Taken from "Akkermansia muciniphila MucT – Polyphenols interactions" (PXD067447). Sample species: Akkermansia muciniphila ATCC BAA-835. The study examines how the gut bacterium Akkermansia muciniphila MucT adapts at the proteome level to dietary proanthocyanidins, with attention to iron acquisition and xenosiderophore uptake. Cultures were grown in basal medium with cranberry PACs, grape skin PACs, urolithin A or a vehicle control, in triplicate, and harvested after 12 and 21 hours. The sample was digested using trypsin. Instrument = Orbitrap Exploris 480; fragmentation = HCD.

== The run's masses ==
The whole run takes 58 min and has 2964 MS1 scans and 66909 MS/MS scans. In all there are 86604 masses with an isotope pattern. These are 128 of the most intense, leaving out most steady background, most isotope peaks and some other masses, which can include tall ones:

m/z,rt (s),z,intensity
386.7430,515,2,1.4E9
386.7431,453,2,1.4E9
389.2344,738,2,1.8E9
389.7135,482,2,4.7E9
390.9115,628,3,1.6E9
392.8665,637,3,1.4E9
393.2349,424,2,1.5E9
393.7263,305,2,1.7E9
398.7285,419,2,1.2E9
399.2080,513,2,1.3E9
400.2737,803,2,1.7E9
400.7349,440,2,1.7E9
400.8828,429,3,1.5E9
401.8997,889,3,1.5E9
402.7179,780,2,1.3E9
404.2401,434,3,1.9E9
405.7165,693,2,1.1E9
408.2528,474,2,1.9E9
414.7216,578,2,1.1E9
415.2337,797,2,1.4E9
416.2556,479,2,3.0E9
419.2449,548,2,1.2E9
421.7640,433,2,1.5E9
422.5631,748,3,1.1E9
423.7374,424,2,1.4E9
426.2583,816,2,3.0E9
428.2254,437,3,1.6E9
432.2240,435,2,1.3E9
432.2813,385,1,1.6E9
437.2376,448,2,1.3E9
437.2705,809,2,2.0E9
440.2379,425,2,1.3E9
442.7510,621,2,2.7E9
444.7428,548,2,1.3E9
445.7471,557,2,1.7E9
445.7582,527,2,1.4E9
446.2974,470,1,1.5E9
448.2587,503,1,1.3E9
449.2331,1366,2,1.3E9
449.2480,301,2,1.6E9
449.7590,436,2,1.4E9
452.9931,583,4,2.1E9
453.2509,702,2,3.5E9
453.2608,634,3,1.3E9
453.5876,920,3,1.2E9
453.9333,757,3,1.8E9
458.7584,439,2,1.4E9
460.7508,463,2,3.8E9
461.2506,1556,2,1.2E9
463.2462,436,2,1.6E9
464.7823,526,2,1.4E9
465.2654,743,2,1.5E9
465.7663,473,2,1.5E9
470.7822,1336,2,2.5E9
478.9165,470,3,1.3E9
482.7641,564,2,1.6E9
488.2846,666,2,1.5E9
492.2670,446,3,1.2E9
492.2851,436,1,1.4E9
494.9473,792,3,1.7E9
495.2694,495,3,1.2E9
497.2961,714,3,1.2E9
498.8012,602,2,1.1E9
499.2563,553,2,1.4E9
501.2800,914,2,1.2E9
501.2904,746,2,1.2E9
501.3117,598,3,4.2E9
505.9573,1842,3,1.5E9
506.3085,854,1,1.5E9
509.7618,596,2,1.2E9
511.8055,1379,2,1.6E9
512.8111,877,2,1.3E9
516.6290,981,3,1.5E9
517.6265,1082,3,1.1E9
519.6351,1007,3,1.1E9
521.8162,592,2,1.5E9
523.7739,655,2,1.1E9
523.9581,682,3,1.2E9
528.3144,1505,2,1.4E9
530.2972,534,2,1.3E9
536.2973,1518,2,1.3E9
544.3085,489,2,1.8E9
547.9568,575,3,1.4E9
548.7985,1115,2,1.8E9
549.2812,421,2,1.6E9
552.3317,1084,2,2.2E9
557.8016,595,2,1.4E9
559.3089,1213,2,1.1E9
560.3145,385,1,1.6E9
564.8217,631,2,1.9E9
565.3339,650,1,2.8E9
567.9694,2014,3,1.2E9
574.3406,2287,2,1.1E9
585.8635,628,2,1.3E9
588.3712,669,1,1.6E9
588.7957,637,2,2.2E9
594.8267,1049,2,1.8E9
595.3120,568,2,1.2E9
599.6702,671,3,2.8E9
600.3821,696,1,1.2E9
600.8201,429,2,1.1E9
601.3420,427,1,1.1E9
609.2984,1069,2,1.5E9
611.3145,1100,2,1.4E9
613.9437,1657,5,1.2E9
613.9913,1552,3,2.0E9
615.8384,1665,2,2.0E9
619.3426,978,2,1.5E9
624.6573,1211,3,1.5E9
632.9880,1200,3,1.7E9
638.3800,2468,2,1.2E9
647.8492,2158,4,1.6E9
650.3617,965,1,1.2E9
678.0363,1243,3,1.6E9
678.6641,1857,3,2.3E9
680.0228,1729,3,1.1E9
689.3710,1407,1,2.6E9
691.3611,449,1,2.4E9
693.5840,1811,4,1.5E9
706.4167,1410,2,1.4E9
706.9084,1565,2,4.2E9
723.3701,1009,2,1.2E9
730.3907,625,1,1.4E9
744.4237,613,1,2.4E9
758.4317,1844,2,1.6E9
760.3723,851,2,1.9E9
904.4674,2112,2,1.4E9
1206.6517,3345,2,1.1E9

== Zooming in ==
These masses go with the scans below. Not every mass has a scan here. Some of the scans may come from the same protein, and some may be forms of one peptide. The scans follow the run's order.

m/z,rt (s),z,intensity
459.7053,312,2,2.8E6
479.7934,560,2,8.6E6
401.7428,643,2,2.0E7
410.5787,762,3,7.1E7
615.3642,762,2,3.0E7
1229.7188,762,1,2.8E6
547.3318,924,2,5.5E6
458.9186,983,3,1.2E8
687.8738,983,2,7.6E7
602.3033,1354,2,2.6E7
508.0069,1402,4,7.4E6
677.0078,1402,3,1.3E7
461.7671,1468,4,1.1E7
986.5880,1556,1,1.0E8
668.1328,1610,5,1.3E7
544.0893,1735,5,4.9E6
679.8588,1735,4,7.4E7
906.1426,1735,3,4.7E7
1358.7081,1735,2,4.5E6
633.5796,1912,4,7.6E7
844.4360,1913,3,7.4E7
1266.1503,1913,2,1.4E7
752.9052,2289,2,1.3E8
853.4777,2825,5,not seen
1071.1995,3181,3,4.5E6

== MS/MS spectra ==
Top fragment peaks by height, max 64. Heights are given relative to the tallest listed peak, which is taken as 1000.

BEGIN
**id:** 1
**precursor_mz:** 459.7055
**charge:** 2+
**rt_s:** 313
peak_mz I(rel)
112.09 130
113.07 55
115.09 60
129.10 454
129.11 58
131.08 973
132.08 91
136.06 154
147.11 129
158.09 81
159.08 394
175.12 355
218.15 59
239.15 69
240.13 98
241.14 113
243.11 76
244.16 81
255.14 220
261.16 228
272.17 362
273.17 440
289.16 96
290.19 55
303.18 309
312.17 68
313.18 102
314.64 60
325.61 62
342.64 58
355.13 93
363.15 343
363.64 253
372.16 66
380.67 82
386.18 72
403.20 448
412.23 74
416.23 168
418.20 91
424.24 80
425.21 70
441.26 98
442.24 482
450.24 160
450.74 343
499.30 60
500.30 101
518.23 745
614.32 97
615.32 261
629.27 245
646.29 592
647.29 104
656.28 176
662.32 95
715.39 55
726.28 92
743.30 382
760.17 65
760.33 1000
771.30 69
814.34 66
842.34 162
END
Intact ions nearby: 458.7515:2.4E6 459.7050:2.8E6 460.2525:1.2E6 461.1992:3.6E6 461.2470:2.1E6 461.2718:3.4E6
Peak labels: 175.12 (y1+ +R), 289.16 (y2+ +N), 403.20 (y3+ +N), 518.23 (y4+ +D), 646.29 (y5+ +Q), 760.33 (y6+ +N), 380.67 (y6++), 159.08 (b2+ +SA), 158.09 (y1-NH3+), 386.18 (y3-NH3+), 629.27 (y5-NH3+), 314.64 (y5-H2O++), 743.30 (y6-NH3+), 372.16 (y6-NH3++), 814.34 (y7-NH3+), 726.28 (b7-H2O+), 131.08 (a2+), 243.11 (int NQ), 112.09 (R-NH3 immonium), 129.11 (R immonium)
Likeliest peptide: SANQDNNR, probability 99%
Source protein: OmpA/MotB domain protein (Amuc_1512, B2ULE6)

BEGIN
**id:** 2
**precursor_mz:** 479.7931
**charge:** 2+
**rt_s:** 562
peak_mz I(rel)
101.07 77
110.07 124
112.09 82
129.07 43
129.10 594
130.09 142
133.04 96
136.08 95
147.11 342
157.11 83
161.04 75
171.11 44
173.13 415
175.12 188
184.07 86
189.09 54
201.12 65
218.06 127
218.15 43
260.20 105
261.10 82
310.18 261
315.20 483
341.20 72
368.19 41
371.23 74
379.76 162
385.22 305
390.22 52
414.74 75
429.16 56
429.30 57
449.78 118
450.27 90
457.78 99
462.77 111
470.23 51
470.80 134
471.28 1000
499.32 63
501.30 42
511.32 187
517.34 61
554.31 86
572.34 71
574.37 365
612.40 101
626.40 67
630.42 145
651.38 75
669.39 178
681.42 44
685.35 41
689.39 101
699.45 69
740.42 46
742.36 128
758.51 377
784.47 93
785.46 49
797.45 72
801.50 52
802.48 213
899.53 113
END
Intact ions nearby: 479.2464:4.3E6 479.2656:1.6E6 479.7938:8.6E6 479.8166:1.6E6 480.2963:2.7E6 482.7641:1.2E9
Peak labels: 175.12 (y1+ +R), 574.37 (y5+), 689.39 (y6+ +D), 802.48 (y7+ +L), 385.22 (b3+ +RLD), 626.40 (b5+ +LK), 784.47 (b7+ +TG), 157.11 (y1-H2O+), 785.46 (y7-NH3+), 368.19 (b3-NH3+), 471.28 (precursor-NH3++), 112.09 (R-NH3 immonium)
Likeliest peptide: RLDLKTGR, probability 99%
Source protein: Putative ATP/GTP-binding protein (Amuc_0066, B2ULC2)
Another precursor seems to contribute: GCGAGTPVPAK (2+), giving 147.11 (y1+), 161.04 (b2+), 218.06 (b3+), 218.15 (y2+), 315.20 (y3+), 511.32 (y5+), 669.39 (y7+), 797.45 (y9+)

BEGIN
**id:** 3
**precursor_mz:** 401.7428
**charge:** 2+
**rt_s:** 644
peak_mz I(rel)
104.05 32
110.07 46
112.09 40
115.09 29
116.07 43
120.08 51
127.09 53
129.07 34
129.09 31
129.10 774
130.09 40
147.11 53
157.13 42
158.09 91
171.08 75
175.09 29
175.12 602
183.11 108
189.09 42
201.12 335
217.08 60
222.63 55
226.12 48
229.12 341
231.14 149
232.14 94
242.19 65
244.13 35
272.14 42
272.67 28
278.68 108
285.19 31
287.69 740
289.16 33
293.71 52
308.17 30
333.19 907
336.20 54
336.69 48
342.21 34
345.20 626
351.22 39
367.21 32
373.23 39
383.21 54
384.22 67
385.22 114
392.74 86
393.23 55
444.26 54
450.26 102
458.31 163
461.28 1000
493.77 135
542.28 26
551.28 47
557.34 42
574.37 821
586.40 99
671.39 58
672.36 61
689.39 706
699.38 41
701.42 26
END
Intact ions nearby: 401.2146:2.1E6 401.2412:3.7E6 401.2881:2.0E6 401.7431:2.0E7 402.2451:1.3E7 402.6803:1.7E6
Against scan 2, this peptide measures about 156.10 Da lighter. Recurring here: that scan's y1+, y5+ and y6+. Shifted by that mass: that scan's b3+ to 229.12 (b2+ here).
Peak labels: 175.12 (y1+ +R), 232.14 (y2+ +G), 333.19 (y3+ +T), 461.28 (y4+ +K), 231.14 (y4++), 574.37 (y5+ +L), 287.69 (y5++), 689.39 (y6+ +D), 345.20 (y6++), 229.12 (b2+ +LD), 342.21 (b3+ +L), 158.09 (y1-NH3+), 444.26 (y4-NH3+), 222.63 (y4-NH3++), 557.34 (y5-NH3+), 278.68 (y5-H2O++), 671.39 (y6-H2O+), 336.20 (y6-H2O++), 336.69 (y6-NH3++), 201.12 (a2+), 392.74 (precursor-H2O++), 393.23 (precursor-NH3++), 242.19 (int LK), 112.09 (R-NH3 immonium)
Likeliest peptide: LDLKTGR, probability 99%
Source protein: Putative ATP/GTP-binding protein (Amuc_0066, B2ULC2)

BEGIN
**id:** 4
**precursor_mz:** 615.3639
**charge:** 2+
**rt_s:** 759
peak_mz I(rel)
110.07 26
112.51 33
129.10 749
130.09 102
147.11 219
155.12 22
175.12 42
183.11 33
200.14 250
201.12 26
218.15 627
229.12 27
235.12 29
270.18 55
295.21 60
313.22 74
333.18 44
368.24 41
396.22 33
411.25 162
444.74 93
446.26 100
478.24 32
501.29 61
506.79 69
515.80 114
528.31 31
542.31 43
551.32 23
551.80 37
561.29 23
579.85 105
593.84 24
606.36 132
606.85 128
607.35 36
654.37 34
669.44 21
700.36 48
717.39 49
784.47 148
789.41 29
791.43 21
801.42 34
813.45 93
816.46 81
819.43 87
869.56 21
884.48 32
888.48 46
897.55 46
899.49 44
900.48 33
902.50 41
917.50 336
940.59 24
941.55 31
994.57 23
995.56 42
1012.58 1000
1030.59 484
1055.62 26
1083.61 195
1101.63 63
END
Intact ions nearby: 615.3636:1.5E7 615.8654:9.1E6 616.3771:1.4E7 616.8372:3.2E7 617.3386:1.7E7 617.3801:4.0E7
Peak labels: 147.11 (y1+ +K), 218.15 (y2+ +A), 333.18 (y3+ +D), 446.26 (y4+ +L), 561.29 (y5+ +D), 717.39 (y6+ +R), 816.46 (y7+ +V), 917.50 (y8+ +T), 1030.59 (y9+ +L), 515.80 (y9++), 579.85 (y10++ +K), 200.14 (b2+ +AK), 313.22 (b3+ +L), 669.44 (b6+ +TVR), 784.47 (b7+ +D), 897.55 (b8+ +L), 1012.58 (b9+ +D), 506.79 (b9++), 1083.61 (b10+ +A), 542.31 (b10++), 129.10 (y1-H2O+), 130.09 (y1-NH3+), 201.12 (y2-NH3+), 700.36 (y6-NH3+), 899.49 (y8-H2O+), 900.48 (y8-NH3+), 183.11 (b2-NH3+), 295.21 (b3-H2O+), 994.57 (b9-H2O+), 995.56 (b9-NH3+), 869.56 (a8+), 1055.62 (a10+), 606.36 (precursor-H2O++), 606.85 (precursor-NH3++), 229.12 (int DL)
Likeliest peptide: AKLTVRDLDAK, probability 99%
Source protein: Phosphoglycerate kinase (pgk, B2UKW8)

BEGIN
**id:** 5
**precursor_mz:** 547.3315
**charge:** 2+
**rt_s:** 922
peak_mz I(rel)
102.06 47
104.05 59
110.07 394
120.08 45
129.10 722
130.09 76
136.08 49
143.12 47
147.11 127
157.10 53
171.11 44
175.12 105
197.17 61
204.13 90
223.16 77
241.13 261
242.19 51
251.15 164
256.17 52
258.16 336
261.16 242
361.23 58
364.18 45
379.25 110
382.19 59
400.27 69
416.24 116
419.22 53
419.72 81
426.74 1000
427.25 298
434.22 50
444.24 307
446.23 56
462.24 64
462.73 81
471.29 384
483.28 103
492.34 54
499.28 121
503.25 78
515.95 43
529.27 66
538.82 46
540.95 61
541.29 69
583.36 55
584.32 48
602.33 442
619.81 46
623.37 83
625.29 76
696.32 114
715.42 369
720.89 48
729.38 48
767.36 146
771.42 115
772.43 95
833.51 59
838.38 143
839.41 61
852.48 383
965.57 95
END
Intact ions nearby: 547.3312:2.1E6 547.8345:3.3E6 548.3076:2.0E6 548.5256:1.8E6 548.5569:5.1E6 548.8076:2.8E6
Peak labels: 147.11 (y1+ +K), 204.13 (y2+ +G), 261.16 (y3+ +G), 471.29 (y5+ +PI), 602.33 (y6+ +M), 715.42 (y7+ +I), 852.48 (y8+ +H), 426.74 (y8++), 965.57 (y9+ +I), 483.28 (y9++), 242.19 (b2+ +KI), 379.25 (b3+ +H), 623.37 (b5+ +IM), 833.51 (b7+ +PI), 129.10 (y1-H2O+), 130.09 (y1-NH3+), 361.23 (b3-H2O+), 538.82 (precursor-NH3++), 143.12 (int IG-CO), 171.11 (int IG), 223.16 (int IH-CO), 251.15 (int IH), 382.19 (int HIM), 104.05 (M immonium), 110.07 (H immonium)
Likeliest peptide: KIHIMPIGGK, probability 99%
Source protein: Putative ATP/GTP-binding protein (Amuc_0066, B2ULC2)

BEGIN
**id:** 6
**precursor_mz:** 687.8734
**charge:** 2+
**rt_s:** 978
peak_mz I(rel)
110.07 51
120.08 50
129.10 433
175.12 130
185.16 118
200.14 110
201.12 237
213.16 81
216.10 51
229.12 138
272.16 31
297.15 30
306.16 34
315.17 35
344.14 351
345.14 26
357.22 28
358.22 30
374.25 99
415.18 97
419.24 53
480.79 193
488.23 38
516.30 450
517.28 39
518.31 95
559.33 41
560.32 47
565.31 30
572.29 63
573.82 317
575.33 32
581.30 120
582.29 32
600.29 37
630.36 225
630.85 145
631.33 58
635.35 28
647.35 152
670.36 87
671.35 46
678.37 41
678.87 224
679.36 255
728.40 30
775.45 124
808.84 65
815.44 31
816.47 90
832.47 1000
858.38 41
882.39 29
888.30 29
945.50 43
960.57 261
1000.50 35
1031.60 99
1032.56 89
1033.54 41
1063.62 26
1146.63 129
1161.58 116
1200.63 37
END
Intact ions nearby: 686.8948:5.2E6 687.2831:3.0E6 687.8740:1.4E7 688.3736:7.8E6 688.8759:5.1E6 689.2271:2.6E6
Peak labels: 175.12 (y1+ +R), 306.16 (y2+ +M), 419.24 (y3+ +L), 518.31 (y4+ +V), 647.35 (y5+ +E), 775.45 (y6+ +K), 832.47 (y7+ +G), 960.57 (y8+ +K), 480.79 (y8++), 1031.60 (y9+ +A), 516.30 (y9++), 1146.63 (y10+ +D), 573.82 (y10++), 630.36 (y11++ +L), 229.12 (b2+ +DL), 344.14 (b3+ +D), 415.18 (b4+ +A), 728.40 (b7+ +KGK), 1200.63 (b11+), 565.31 (y10-NH3++), 582.29 (b6-H2O+), 201.12 (a2+), 678.87 (precursor-H2O++), 679.36 (precursor-NH3++), 185.16 (int VL-CO), 200.14 (int AK), 213.16 (int VL), 315.17 (int DAK), 357.22 (int KEV)
Likeliest peptide: DLDAKGKEVLMR, probability 99%
Source protein: Phosphoglycerate kinase (pgk, B2UKW8)

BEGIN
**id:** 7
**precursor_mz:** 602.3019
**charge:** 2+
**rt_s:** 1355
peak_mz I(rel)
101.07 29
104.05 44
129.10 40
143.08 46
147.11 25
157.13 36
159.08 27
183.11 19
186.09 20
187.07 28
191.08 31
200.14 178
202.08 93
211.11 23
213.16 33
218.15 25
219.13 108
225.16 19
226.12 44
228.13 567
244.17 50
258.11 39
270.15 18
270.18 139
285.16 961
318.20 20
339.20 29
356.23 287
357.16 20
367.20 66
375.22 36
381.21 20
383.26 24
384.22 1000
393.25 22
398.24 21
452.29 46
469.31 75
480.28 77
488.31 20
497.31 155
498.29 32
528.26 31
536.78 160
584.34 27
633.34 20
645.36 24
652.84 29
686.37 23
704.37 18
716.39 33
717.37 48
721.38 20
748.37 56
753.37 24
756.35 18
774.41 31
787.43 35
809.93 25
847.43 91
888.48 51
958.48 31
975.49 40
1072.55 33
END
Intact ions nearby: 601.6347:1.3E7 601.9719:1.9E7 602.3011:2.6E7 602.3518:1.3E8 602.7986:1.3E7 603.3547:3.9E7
Peak labels: 147.11 (y1+ +K), 218.15 (y2+ +A), 633.34 (y6+), 748.37 (y7+ +D), 847.43 (y8+ +V), 975.49 (y9+ +Q), 1072.55 (y10+ +P), 536.78 (y10++), 357.16 (b3+ +MPQ), 129.10 (y1-H2O+), 200.14 (y2-H2O+), 958.48 (y9-NH3+), 528.26 (y10-NH3++), 101.07 (Q immonium), 104.05 (M immonium)
Likeliest peptide: MPQVDMNAVAK, probability 90%
Source protein: OmpA/MotB domain protein (Amuc_1512, B2ULE6)
Another precursor seems to contribute: SNITAAAENAIK (2+), giving 202.08 (b2+), 645.36 (y6+), 716.39 (y7+), 787.43 (y8+), 888.48 (y9+)

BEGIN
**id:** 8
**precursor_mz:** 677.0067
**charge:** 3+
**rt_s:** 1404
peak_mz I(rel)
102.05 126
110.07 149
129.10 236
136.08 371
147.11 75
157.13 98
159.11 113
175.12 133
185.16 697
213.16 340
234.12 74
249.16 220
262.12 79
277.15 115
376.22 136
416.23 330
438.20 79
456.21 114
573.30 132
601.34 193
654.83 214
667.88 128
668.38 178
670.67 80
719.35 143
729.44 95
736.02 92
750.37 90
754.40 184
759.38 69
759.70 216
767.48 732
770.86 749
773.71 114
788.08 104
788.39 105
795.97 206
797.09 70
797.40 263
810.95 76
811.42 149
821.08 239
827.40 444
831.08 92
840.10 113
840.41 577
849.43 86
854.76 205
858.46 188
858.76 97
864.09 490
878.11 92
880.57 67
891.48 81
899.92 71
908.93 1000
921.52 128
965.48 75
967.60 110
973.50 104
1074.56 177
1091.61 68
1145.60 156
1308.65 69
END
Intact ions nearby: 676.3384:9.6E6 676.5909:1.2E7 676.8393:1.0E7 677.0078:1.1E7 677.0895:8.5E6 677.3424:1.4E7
Peak labels: 175.12 (y1+ +R), 416.23 (y4+ +PSG), 601.34 (y6+ +GK), 729.44 (y7+ +K), 973.50 (y9+ +DE), 1074.56 (y10+ +T), 1145.60 (y11+ +A), 573.30 (y11++), 1308.65 (y12+ +Y), 654.83 (y12++), 719.35 (y13++ +E), 770.86 (y14++ +C), 827.40 (y15++ +L), 908.93 (y16++ +Y), 965.48 (y17++ +I), 213.16 (b2+ +VI), 376.22 (b3+ +Y), 185.16 (a2+), 249.16 (int IY-CO), 277.15 (int IY), 102.05 (E immonium), 136.08 (Y immonium)
Likeliest peptide: VIYLCEYATDEKGKPSGR, probability 99%
Source protein: Putative ATP/GTP-binding protein (Amuc_0066, B2ULC2)

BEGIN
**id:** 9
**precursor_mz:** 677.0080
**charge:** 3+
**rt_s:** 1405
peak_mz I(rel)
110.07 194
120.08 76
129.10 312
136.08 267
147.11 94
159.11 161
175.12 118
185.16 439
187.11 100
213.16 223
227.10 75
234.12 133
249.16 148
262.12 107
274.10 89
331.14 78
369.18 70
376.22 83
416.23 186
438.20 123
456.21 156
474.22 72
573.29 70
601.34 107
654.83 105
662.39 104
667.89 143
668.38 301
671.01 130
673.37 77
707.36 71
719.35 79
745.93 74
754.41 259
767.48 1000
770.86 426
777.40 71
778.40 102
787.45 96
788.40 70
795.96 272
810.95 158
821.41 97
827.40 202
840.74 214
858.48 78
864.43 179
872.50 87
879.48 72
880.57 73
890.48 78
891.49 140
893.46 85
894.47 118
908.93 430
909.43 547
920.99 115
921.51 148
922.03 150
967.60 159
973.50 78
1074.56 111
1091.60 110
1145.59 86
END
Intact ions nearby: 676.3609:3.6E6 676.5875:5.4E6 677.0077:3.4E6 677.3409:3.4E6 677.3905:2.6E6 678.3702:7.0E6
The same precursor as scan 8 and at about the same time. Shared peaks include scan 8's y10+, y11+, y11++, y12++, y13++, y14++, y15++ and y16++.
Peak labels: 175.12 (y1+ +R), 416.23 (y4+ +PSG), 601.34 (y6+ +GK), 858.48 (y8+ +EK), 973.50 (y9+ +D), 1074.56 (y10+ +T), 1145.59 (y11+ +A), 573.29 (y11++), 654.83 (y12++ +Y), 719.35 (y13++ +E), 770.86 (y14++ +C), 827.40 (y15++ +L), 908.93 (y16++ +Y), 213.16 (b2+ +VI), 376.22 (b3+ +Y), 185.16 (a2+), 671.01 (precursor-H2O+++), 474.22 (int TDEK), 136.08 (Y immonium), 909.43 (y16++ 13C)
Likeliest peptide: VIYLCEYATDEKGKPSGR, probability 99%
Source protein: Putative ATP/GTP-binding protein (Amuc_0066, B2ULC2)

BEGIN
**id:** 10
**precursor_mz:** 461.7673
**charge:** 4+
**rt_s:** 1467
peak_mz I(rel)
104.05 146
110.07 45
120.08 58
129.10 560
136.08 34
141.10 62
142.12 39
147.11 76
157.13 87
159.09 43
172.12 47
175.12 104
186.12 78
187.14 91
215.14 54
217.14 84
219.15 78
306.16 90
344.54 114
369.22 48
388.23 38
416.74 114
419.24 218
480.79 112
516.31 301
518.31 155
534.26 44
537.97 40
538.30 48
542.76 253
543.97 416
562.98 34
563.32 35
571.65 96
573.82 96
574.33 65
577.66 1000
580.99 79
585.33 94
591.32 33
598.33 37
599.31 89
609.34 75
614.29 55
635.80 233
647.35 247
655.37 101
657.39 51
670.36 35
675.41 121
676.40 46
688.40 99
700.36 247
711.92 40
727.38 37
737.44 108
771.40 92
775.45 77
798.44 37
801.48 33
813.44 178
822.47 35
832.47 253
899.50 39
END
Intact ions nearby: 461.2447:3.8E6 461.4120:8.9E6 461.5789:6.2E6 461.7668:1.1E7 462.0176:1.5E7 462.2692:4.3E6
Compared with scan 6, the neutral mass is about 469.31 Da heavier. Shared peaks include scan 6's y3+, y4+, y5+, y6+, y7+, y8++, y9++ and y10++. Shifted by that mass: that scan's b3+ to 813.44 (b7+ here).
Peak labels: 175.12 (y1+ +R), 306.16 (y2+ +M), 419.24 (y3+ +L), 518.31 (y4+ +V), 647.35 (y5+ +E), 775.45 (y6+ +K), 388.23 (y6++), 832.47 (y7+ +G), 416.74 (y7++), 480.79 (y8++ +K), 516.31 (y9++ +A), 344.54 (y9+++), 573.82 (y10++ +D), 543.97 (y14+++), 577.66 (y15+++ +T), 215.14 (b2+ +LT), 585.33 (b5+ +VRD), 813.44 (b7+ +LD), 187.14 (a2+), 186.12 (int KG), 104.05 (M immonium)
Likeliest peptide: LTVRDLDAKGKEVLMR, probability 99%
Source protein: Phosphoglycerate kinase (pgk, B2UKW8)

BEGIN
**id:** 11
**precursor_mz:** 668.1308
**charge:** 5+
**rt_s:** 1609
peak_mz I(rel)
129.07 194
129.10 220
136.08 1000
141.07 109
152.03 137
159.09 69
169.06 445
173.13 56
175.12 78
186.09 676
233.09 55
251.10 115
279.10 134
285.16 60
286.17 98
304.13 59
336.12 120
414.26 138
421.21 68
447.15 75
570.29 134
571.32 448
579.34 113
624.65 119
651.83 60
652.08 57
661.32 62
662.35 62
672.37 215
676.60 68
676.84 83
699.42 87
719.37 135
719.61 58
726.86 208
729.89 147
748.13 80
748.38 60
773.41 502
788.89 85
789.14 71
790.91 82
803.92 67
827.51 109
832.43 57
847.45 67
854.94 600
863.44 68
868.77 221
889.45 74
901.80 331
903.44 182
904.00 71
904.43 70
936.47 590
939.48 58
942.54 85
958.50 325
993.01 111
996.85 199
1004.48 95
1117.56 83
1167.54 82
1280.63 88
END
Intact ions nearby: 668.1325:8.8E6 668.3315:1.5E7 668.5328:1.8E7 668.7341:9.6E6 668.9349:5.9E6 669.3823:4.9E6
Peak labels: 175.12 (y1+ +R), 571.32 (y5+), 699.42 (y6+ +K), 827.51 (y7+ +K), 414.26 (y7++), 942.54 (y8+ +D), 579.34 (y10++ +SK), 672.37 (y11++ +W), 729.89 (y12++ +D), 773.41 (y13++ +S), 854.94 (y14++ +Y), 570.29 (y14+++), 936.47 (y15++ +Y), 624.65 (y15+++), 993.01 (y16++ +L), 662.35 (y16+++), 868.77 (y21+++), 901.80 (y22+++ +V), 939.48 (y23+++ +L), 186.09 (b2+ +GQ), 1167.54 (b10+), 169.06 (b2-NH3+), 447.15 (b4-NH3+), 233.09 (int YS-H2O), 251.10 (int YS), 279.10 (int YD), 336.12 (int YDG), 136.08 (Y immonium), 159.09 (W immonium)
Likeliest peptide: GQYDGLVYRDNALYYSDWSKDKKPEAVR, probability 99%
Source protein: Putative ATP/GTP-binding protein (Amuc_0066, B2ULC2)

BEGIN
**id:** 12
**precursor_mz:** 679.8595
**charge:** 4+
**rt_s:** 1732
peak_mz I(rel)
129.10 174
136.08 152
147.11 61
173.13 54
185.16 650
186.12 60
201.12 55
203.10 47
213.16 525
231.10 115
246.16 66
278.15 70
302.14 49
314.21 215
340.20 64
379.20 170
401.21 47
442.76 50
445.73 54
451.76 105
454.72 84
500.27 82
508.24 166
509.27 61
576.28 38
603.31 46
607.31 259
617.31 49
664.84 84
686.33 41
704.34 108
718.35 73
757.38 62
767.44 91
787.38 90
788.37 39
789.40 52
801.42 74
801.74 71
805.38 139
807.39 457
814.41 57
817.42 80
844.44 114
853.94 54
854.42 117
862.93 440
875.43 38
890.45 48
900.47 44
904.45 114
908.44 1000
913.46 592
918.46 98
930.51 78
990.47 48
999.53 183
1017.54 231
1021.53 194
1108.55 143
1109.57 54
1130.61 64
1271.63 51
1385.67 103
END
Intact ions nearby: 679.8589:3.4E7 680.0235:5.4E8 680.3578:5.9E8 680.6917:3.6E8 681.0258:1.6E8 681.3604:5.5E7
Peak labels: 246.16 (y2+ +AR), 576.28 (y5+ +TND), 875.43 (y8+ +GEI), 990.47 (y9+ +D), 664.84 (y12++ +PLK), 801.42 (y21+++), 844.44 (y22+++ +E), 186.12 (b2+ +GK), 1271.63 (b23++), 607.31 (y11-H2O++), 1021.53 (y18-NH3++)
Likeliest peptide: GKEVLMRVDFNVPLKDGEITNDAR, probability 90%
Source protein: Phosphoglycerate kinase (pgk, B2UKW8)
Another precursor seems to contribute: LVTPNKNYSITEAVETMK (3+), giving 147.11 (y1+), 213.16 (b2+), 278.15 (y2+), 314.21 (b3+), 379.20 (y3+), 508.24 (y4+), 767.44 (b7+), 807.39 (y7+), 908.44 (y8+), 930.51 (b8+), 1017.54 (b9+), 1108.55 (y10+), 1385.67 (y12+)

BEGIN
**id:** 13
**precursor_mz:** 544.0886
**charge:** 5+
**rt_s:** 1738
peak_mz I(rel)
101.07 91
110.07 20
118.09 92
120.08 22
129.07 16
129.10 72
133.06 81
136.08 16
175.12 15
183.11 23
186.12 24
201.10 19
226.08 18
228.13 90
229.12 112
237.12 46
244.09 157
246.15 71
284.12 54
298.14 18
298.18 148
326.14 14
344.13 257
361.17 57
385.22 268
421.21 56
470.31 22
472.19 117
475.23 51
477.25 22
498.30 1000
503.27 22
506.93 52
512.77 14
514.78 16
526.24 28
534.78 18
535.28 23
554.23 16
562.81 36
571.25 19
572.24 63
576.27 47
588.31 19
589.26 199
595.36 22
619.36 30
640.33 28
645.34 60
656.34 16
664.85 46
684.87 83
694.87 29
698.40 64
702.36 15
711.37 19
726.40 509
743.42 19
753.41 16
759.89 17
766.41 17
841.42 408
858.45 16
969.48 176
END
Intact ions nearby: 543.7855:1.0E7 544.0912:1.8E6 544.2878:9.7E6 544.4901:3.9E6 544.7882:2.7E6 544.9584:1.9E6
Same neutral mass as scan 12, in a different charge state and at about the same time. The peaks in common include scan 12's b2+, y5+ and y12++.
Peak labels: 175.12 (y1+ +R), 475.23 (y4+ +NDA), 576.27 (y5+ +T), 664.85 (y12++), 186.12 (b2+ +GK), 514.78 (b9++), 588.31 (b10++ +F), 645.34 (b11++ +N), 694.87 (b12++ +V), 656.34 (y12-NH3++), 298.14 (b3-NH3+), 120.08 (F immonium)
Likeliest peptide: GKEVLMRVDFNVPLKDGEITNDAR, probability 90%
Source protein: Phosphoglycerate kinase (pgk, B2UKW8)

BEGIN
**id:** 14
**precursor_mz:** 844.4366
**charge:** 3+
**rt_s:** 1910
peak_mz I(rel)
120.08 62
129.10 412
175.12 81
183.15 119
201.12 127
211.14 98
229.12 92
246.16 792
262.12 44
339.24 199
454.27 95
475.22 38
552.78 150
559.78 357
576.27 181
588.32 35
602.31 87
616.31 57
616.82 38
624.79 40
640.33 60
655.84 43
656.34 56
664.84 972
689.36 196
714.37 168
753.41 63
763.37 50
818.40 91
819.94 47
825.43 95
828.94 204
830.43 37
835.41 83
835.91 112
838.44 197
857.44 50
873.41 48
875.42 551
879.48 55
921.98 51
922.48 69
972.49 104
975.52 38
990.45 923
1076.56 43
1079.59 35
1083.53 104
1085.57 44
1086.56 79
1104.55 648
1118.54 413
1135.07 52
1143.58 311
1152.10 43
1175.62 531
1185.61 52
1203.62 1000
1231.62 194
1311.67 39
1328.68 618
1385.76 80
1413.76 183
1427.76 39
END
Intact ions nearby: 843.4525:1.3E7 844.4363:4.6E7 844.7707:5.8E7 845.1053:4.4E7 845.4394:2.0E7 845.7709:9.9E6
Relative to scan 13, the neutral mass is about 185.12 Da lighter. The peaks in common include that scan's y1+, y4+, y5+ and y12++. Moved by the same mass, divided by the ion's charge: scan 13's b11++ to 552.78 (b9++ here), b12++ to 602.31 (b10++ here).
Peak labels: 175.12 (y1+ +R), 246.16 (y2+ +A), 475.22 (y4+ +ND), 576.27 (y5+ +T), 689.36 (y6+ +I), 818.40 (y7+ +E), 875.42 (y8+ +G), 990.45 (y9+ +D), 1118.54 (y10+ +K), 559.78 (y10++), 1231.62 (y11+ +L), 1328.68 (y12+ +P), 664.84 (y12++), 1427.76 (y13+ +V), 714.37 (y13++), 1152.10 (y20++), 229.12 (b2+ +EV), 1104.55 (b9+), 552.78 (b9++), 1203.62 (b10+ +V), 602.31 (b10++), 1413.76 (b12+ +PL), 828.94 (b14++ +KD), 921.98 (b16++ +GE), 1143.58 (b20++), 655.84 (y12-H2O++), 825.43 (b7-H2O+), 972.49 (b8-H2O+), 1185.61 (b10-H2O+), 819.94 (b14-H2O++), 201.12 (a2+), 1076.56 (a9+), 1175.62 (a10+), 1385.76 (a12+), 838.44 (precursor-H2O+++), 183.15 (int PL-CO), 211.14 (int PL), 262.12 (int FN), 339.24 (int PLK), 454.27 (int PLKD), 640.33 (int PLKDGE), 120.08 (F immonium), 656.34 (y12-H2O++ 13C), 922.48 (b16++ 13C)
Likeliest peptide: EVLMRVDFNVPLKDGEITNDAR, probability 99%
Source protein: Phosphoglycerate kinase (pgk, B2UKW8)

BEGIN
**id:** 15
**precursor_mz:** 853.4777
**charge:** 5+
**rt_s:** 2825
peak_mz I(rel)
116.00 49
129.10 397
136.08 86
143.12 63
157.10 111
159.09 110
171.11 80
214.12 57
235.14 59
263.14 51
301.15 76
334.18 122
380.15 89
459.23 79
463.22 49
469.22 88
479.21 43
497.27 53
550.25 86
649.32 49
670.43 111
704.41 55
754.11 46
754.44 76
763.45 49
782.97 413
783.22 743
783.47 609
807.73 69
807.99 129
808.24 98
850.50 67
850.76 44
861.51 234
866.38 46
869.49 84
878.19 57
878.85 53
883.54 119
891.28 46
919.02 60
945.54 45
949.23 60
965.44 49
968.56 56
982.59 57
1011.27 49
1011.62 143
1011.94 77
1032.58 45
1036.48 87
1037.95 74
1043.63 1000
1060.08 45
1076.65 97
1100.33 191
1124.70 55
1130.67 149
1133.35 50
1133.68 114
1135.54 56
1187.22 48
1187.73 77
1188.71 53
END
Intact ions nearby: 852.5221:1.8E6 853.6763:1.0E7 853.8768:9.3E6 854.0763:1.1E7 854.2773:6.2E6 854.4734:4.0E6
Peak labels: 670.43 (y6+), 883.54 (y8+ +VN), 1011.62 (y9+ +K), 1124.70 (y10+ +L), 869.49 (y16++), 919.02 (y17++ +V), 968.56 (y18++ +V), 1130.67 (y21++ +PVK), 754.11 (y21+++), 1187.22 (y22++ +L), 878.19 (y24+++ +MK), 949.23 (y26+++ +NV), 1011.27 (y28+++ +SV), 1043.63 (y29+++ +P), 1076.65 (y30+++ +V), 1100.33 (y31+++ +A), 1133.35 (y32+++ +V), 157.10 (b2+ +GV), 214.12 (b3+ +G), 301.15 (b4+ +S), 866.38 (b8+), 965.44 (b9+ +V), 1036.48 (b10+ +A), 1135.54 (b11+ +V), 469.22 (b5-H2O+), 129.10 (a2+), 143.12 (int VA-CO), 171.11 (int VA), 235.14 (int YV-CO), 263.14 (int YV), 334.18 (int YVA), 380.15 (int SEY), 463.22 (int EYVA), 479.21 (int SEYV), 497.27 (int PSVNV), 136.08 (Y immonium), 159.09 (W immonium), 754.44 (y21+++ 13C), 1133.68 (y32+++ 13C)
Likeliest peptide: GVGSWSEYVAVPSVNVMKLPVKVVPVQAAM(ox)LKVNPLTALR, probability 25%; GVGSWSEYVAVPSVNVM(ox)KLPVKVVPVQAAMLKVNPLTALR, probability 10%; something else, probability 65%
The doubt is over which residue is modified.

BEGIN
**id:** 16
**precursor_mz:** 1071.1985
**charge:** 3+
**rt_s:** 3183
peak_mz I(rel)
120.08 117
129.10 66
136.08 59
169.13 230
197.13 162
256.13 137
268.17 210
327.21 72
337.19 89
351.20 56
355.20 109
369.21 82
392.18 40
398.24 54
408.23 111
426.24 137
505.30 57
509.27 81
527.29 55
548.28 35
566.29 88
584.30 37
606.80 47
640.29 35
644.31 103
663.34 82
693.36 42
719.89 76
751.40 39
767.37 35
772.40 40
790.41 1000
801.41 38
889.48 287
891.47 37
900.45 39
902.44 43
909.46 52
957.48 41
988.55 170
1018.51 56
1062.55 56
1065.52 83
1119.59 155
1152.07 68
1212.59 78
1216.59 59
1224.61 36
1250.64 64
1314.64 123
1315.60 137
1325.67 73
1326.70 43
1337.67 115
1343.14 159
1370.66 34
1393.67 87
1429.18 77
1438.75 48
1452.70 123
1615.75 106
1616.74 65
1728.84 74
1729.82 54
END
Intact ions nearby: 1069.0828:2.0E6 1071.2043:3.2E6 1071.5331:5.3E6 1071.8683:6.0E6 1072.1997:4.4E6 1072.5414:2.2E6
Peak labels: 505.30 (y4+), 693.36 (y6+ +GM), 790.41 (y7+ +P), 889.48 (y8+ +V), 988.55 (y9+ +V), 1119.59 (y10+ +M), 1250.64 (y11+ +M), 1337.67 (y12+ +S), 1452.70 (y13+ +D), 1615.75 (y14+ +Y), 1728.84 (y15+ +L), 1152.07 (y21++), 1216.59 (y22++ +E), 1314.64 (y24++ +PV), 1343.14 (y25++ +G), 1393.67 (y26++ +T), 1429.18 (y27++ +A), 1018.51 (y29+++ +PV), 256.13 (b3+ +SAP), 355.20 (b4+ +V), 426.24 (b5+ +A), 527.29 (b6+ +T), 584.30 (b7+ +G), 909.46 (b10+ +PVE), 1370.66 (b15+), 129.10 (y1-H2O+), 772.40 (y7-H2O+), 337.19 (b4-H2O+), 408.23 (b5-H2O+), 509.27 (b6-H2O+), 566.29 (b7-H2O+), 663.34 (b8-H2O+), 891.47 (b10-H2O+), 327.21 (a4+), 398.24 (a5+), 1065.52 (precursor-NH3+++), 169.13 (int PV-CO), 197.13 (int PV), 268.17 (int APV), 369.21 (int PVAT), 392.18 (int LYD), 644.31 (int PGMTEK), 120.08 (F immonium), 136.08 (Y immonium)
Likeliest peptide: SAPVATGPVEGAADFILYDSMMVVPGMTEKK, probability 99%
Source protein: Putative ATP/GTP-binding protein (Amuc_0066, B2ULC2)

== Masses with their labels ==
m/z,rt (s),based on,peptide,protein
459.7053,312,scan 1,SANQDNNR,OmpA/MotB domain protein (B2ULE6)
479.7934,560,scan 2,RLDLKTGR,Putative ATP/GTP-binding protein (B2ULC2)
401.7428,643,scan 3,LDLKTGR,Putative ATP/GTP-binding protein (B2ULC2)
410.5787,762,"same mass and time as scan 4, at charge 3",AKLTVRDLDAK,pgk
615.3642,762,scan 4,AKLTVRDLDAK,pgk
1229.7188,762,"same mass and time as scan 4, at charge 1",AKLTVRDLDAK,pgk
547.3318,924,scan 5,KIHIMPIGGK,Putative ATP/GTP-binding protein (B2ULC2)
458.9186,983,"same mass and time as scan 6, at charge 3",DLDAKGKEVLMR,pgk
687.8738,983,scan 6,DLDAKGKEVLMR,pgk
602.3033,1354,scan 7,MPQVDMNAVAK,OmpA/MotB domain protein (B2ULE6)
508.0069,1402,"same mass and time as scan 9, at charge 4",VIYLCEYATDEKGKPSGR,Putative ATP/GTP-binding protein (B2ULC2)
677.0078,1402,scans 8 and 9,VIYLCEYATDEKGKPSGR,Putative ATP/GTP-binding protein (B2ULC2)
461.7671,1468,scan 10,LTVRDLDAKGKEVLMR,pgk
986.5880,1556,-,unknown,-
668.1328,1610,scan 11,GQYDGLVYRDNALYYSDWSKDKKPEAVR,Putative ATP/GTP-binding protein (B2ULC2)
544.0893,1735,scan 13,GKEVLMRVDFNVPLKDGEITNDAR,pgk
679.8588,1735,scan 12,GKEVLMRVDFNVPLKDGEITNDAR,pgk
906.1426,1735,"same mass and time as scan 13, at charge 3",GKEVLMRVDFNVPLKDGEITNDAR,pgk
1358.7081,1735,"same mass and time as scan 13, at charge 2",GKEVLMRVDFNVPLKDGEITNDAR,pgk
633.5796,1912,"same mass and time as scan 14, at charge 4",EVLMRVDFNVPLKDGEITNDAR,pgk
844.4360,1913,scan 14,EVLMRVDFNVPLKDGEITNDAR,pgk
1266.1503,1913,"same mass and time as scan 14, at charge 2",EVLMRVDFNVPLKDGEITNDAR,pgk
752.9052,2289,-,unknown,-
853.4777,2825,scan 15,GVGSWSEYVAVPSVNVMKLPVKVVPVQAAM(ox)LKVNPLTALR (only a guess),-
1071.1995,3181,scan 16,SAPVATGPVEGAADFILYDSMMVVPGMTEKK,Putative ATP/GTP-binding protein (B2ULC2)

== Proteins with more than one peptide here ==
- Scans 1 and 7: 2 peptides of OmpA/MotB domain protein (Amuc_1512, B2ULE6). These scans cover residues 13-20 and 156-166 of its 478 residues.
- Scans 2, 3, 5, 8, 9, 11 and 16: 6 peptides of Putative ATP/GTP-binding protein (Amuc_0066, B2ULC2). These scans cover residues 192-209 and 228-303 of its 304 residues.
- Scans 4, 6, 10, 12, 13 and 14: 5 peptides of Phosphoglycerate kinase (pgk, B2UKW8). These scans cover residues 2-36 of its 403 residues.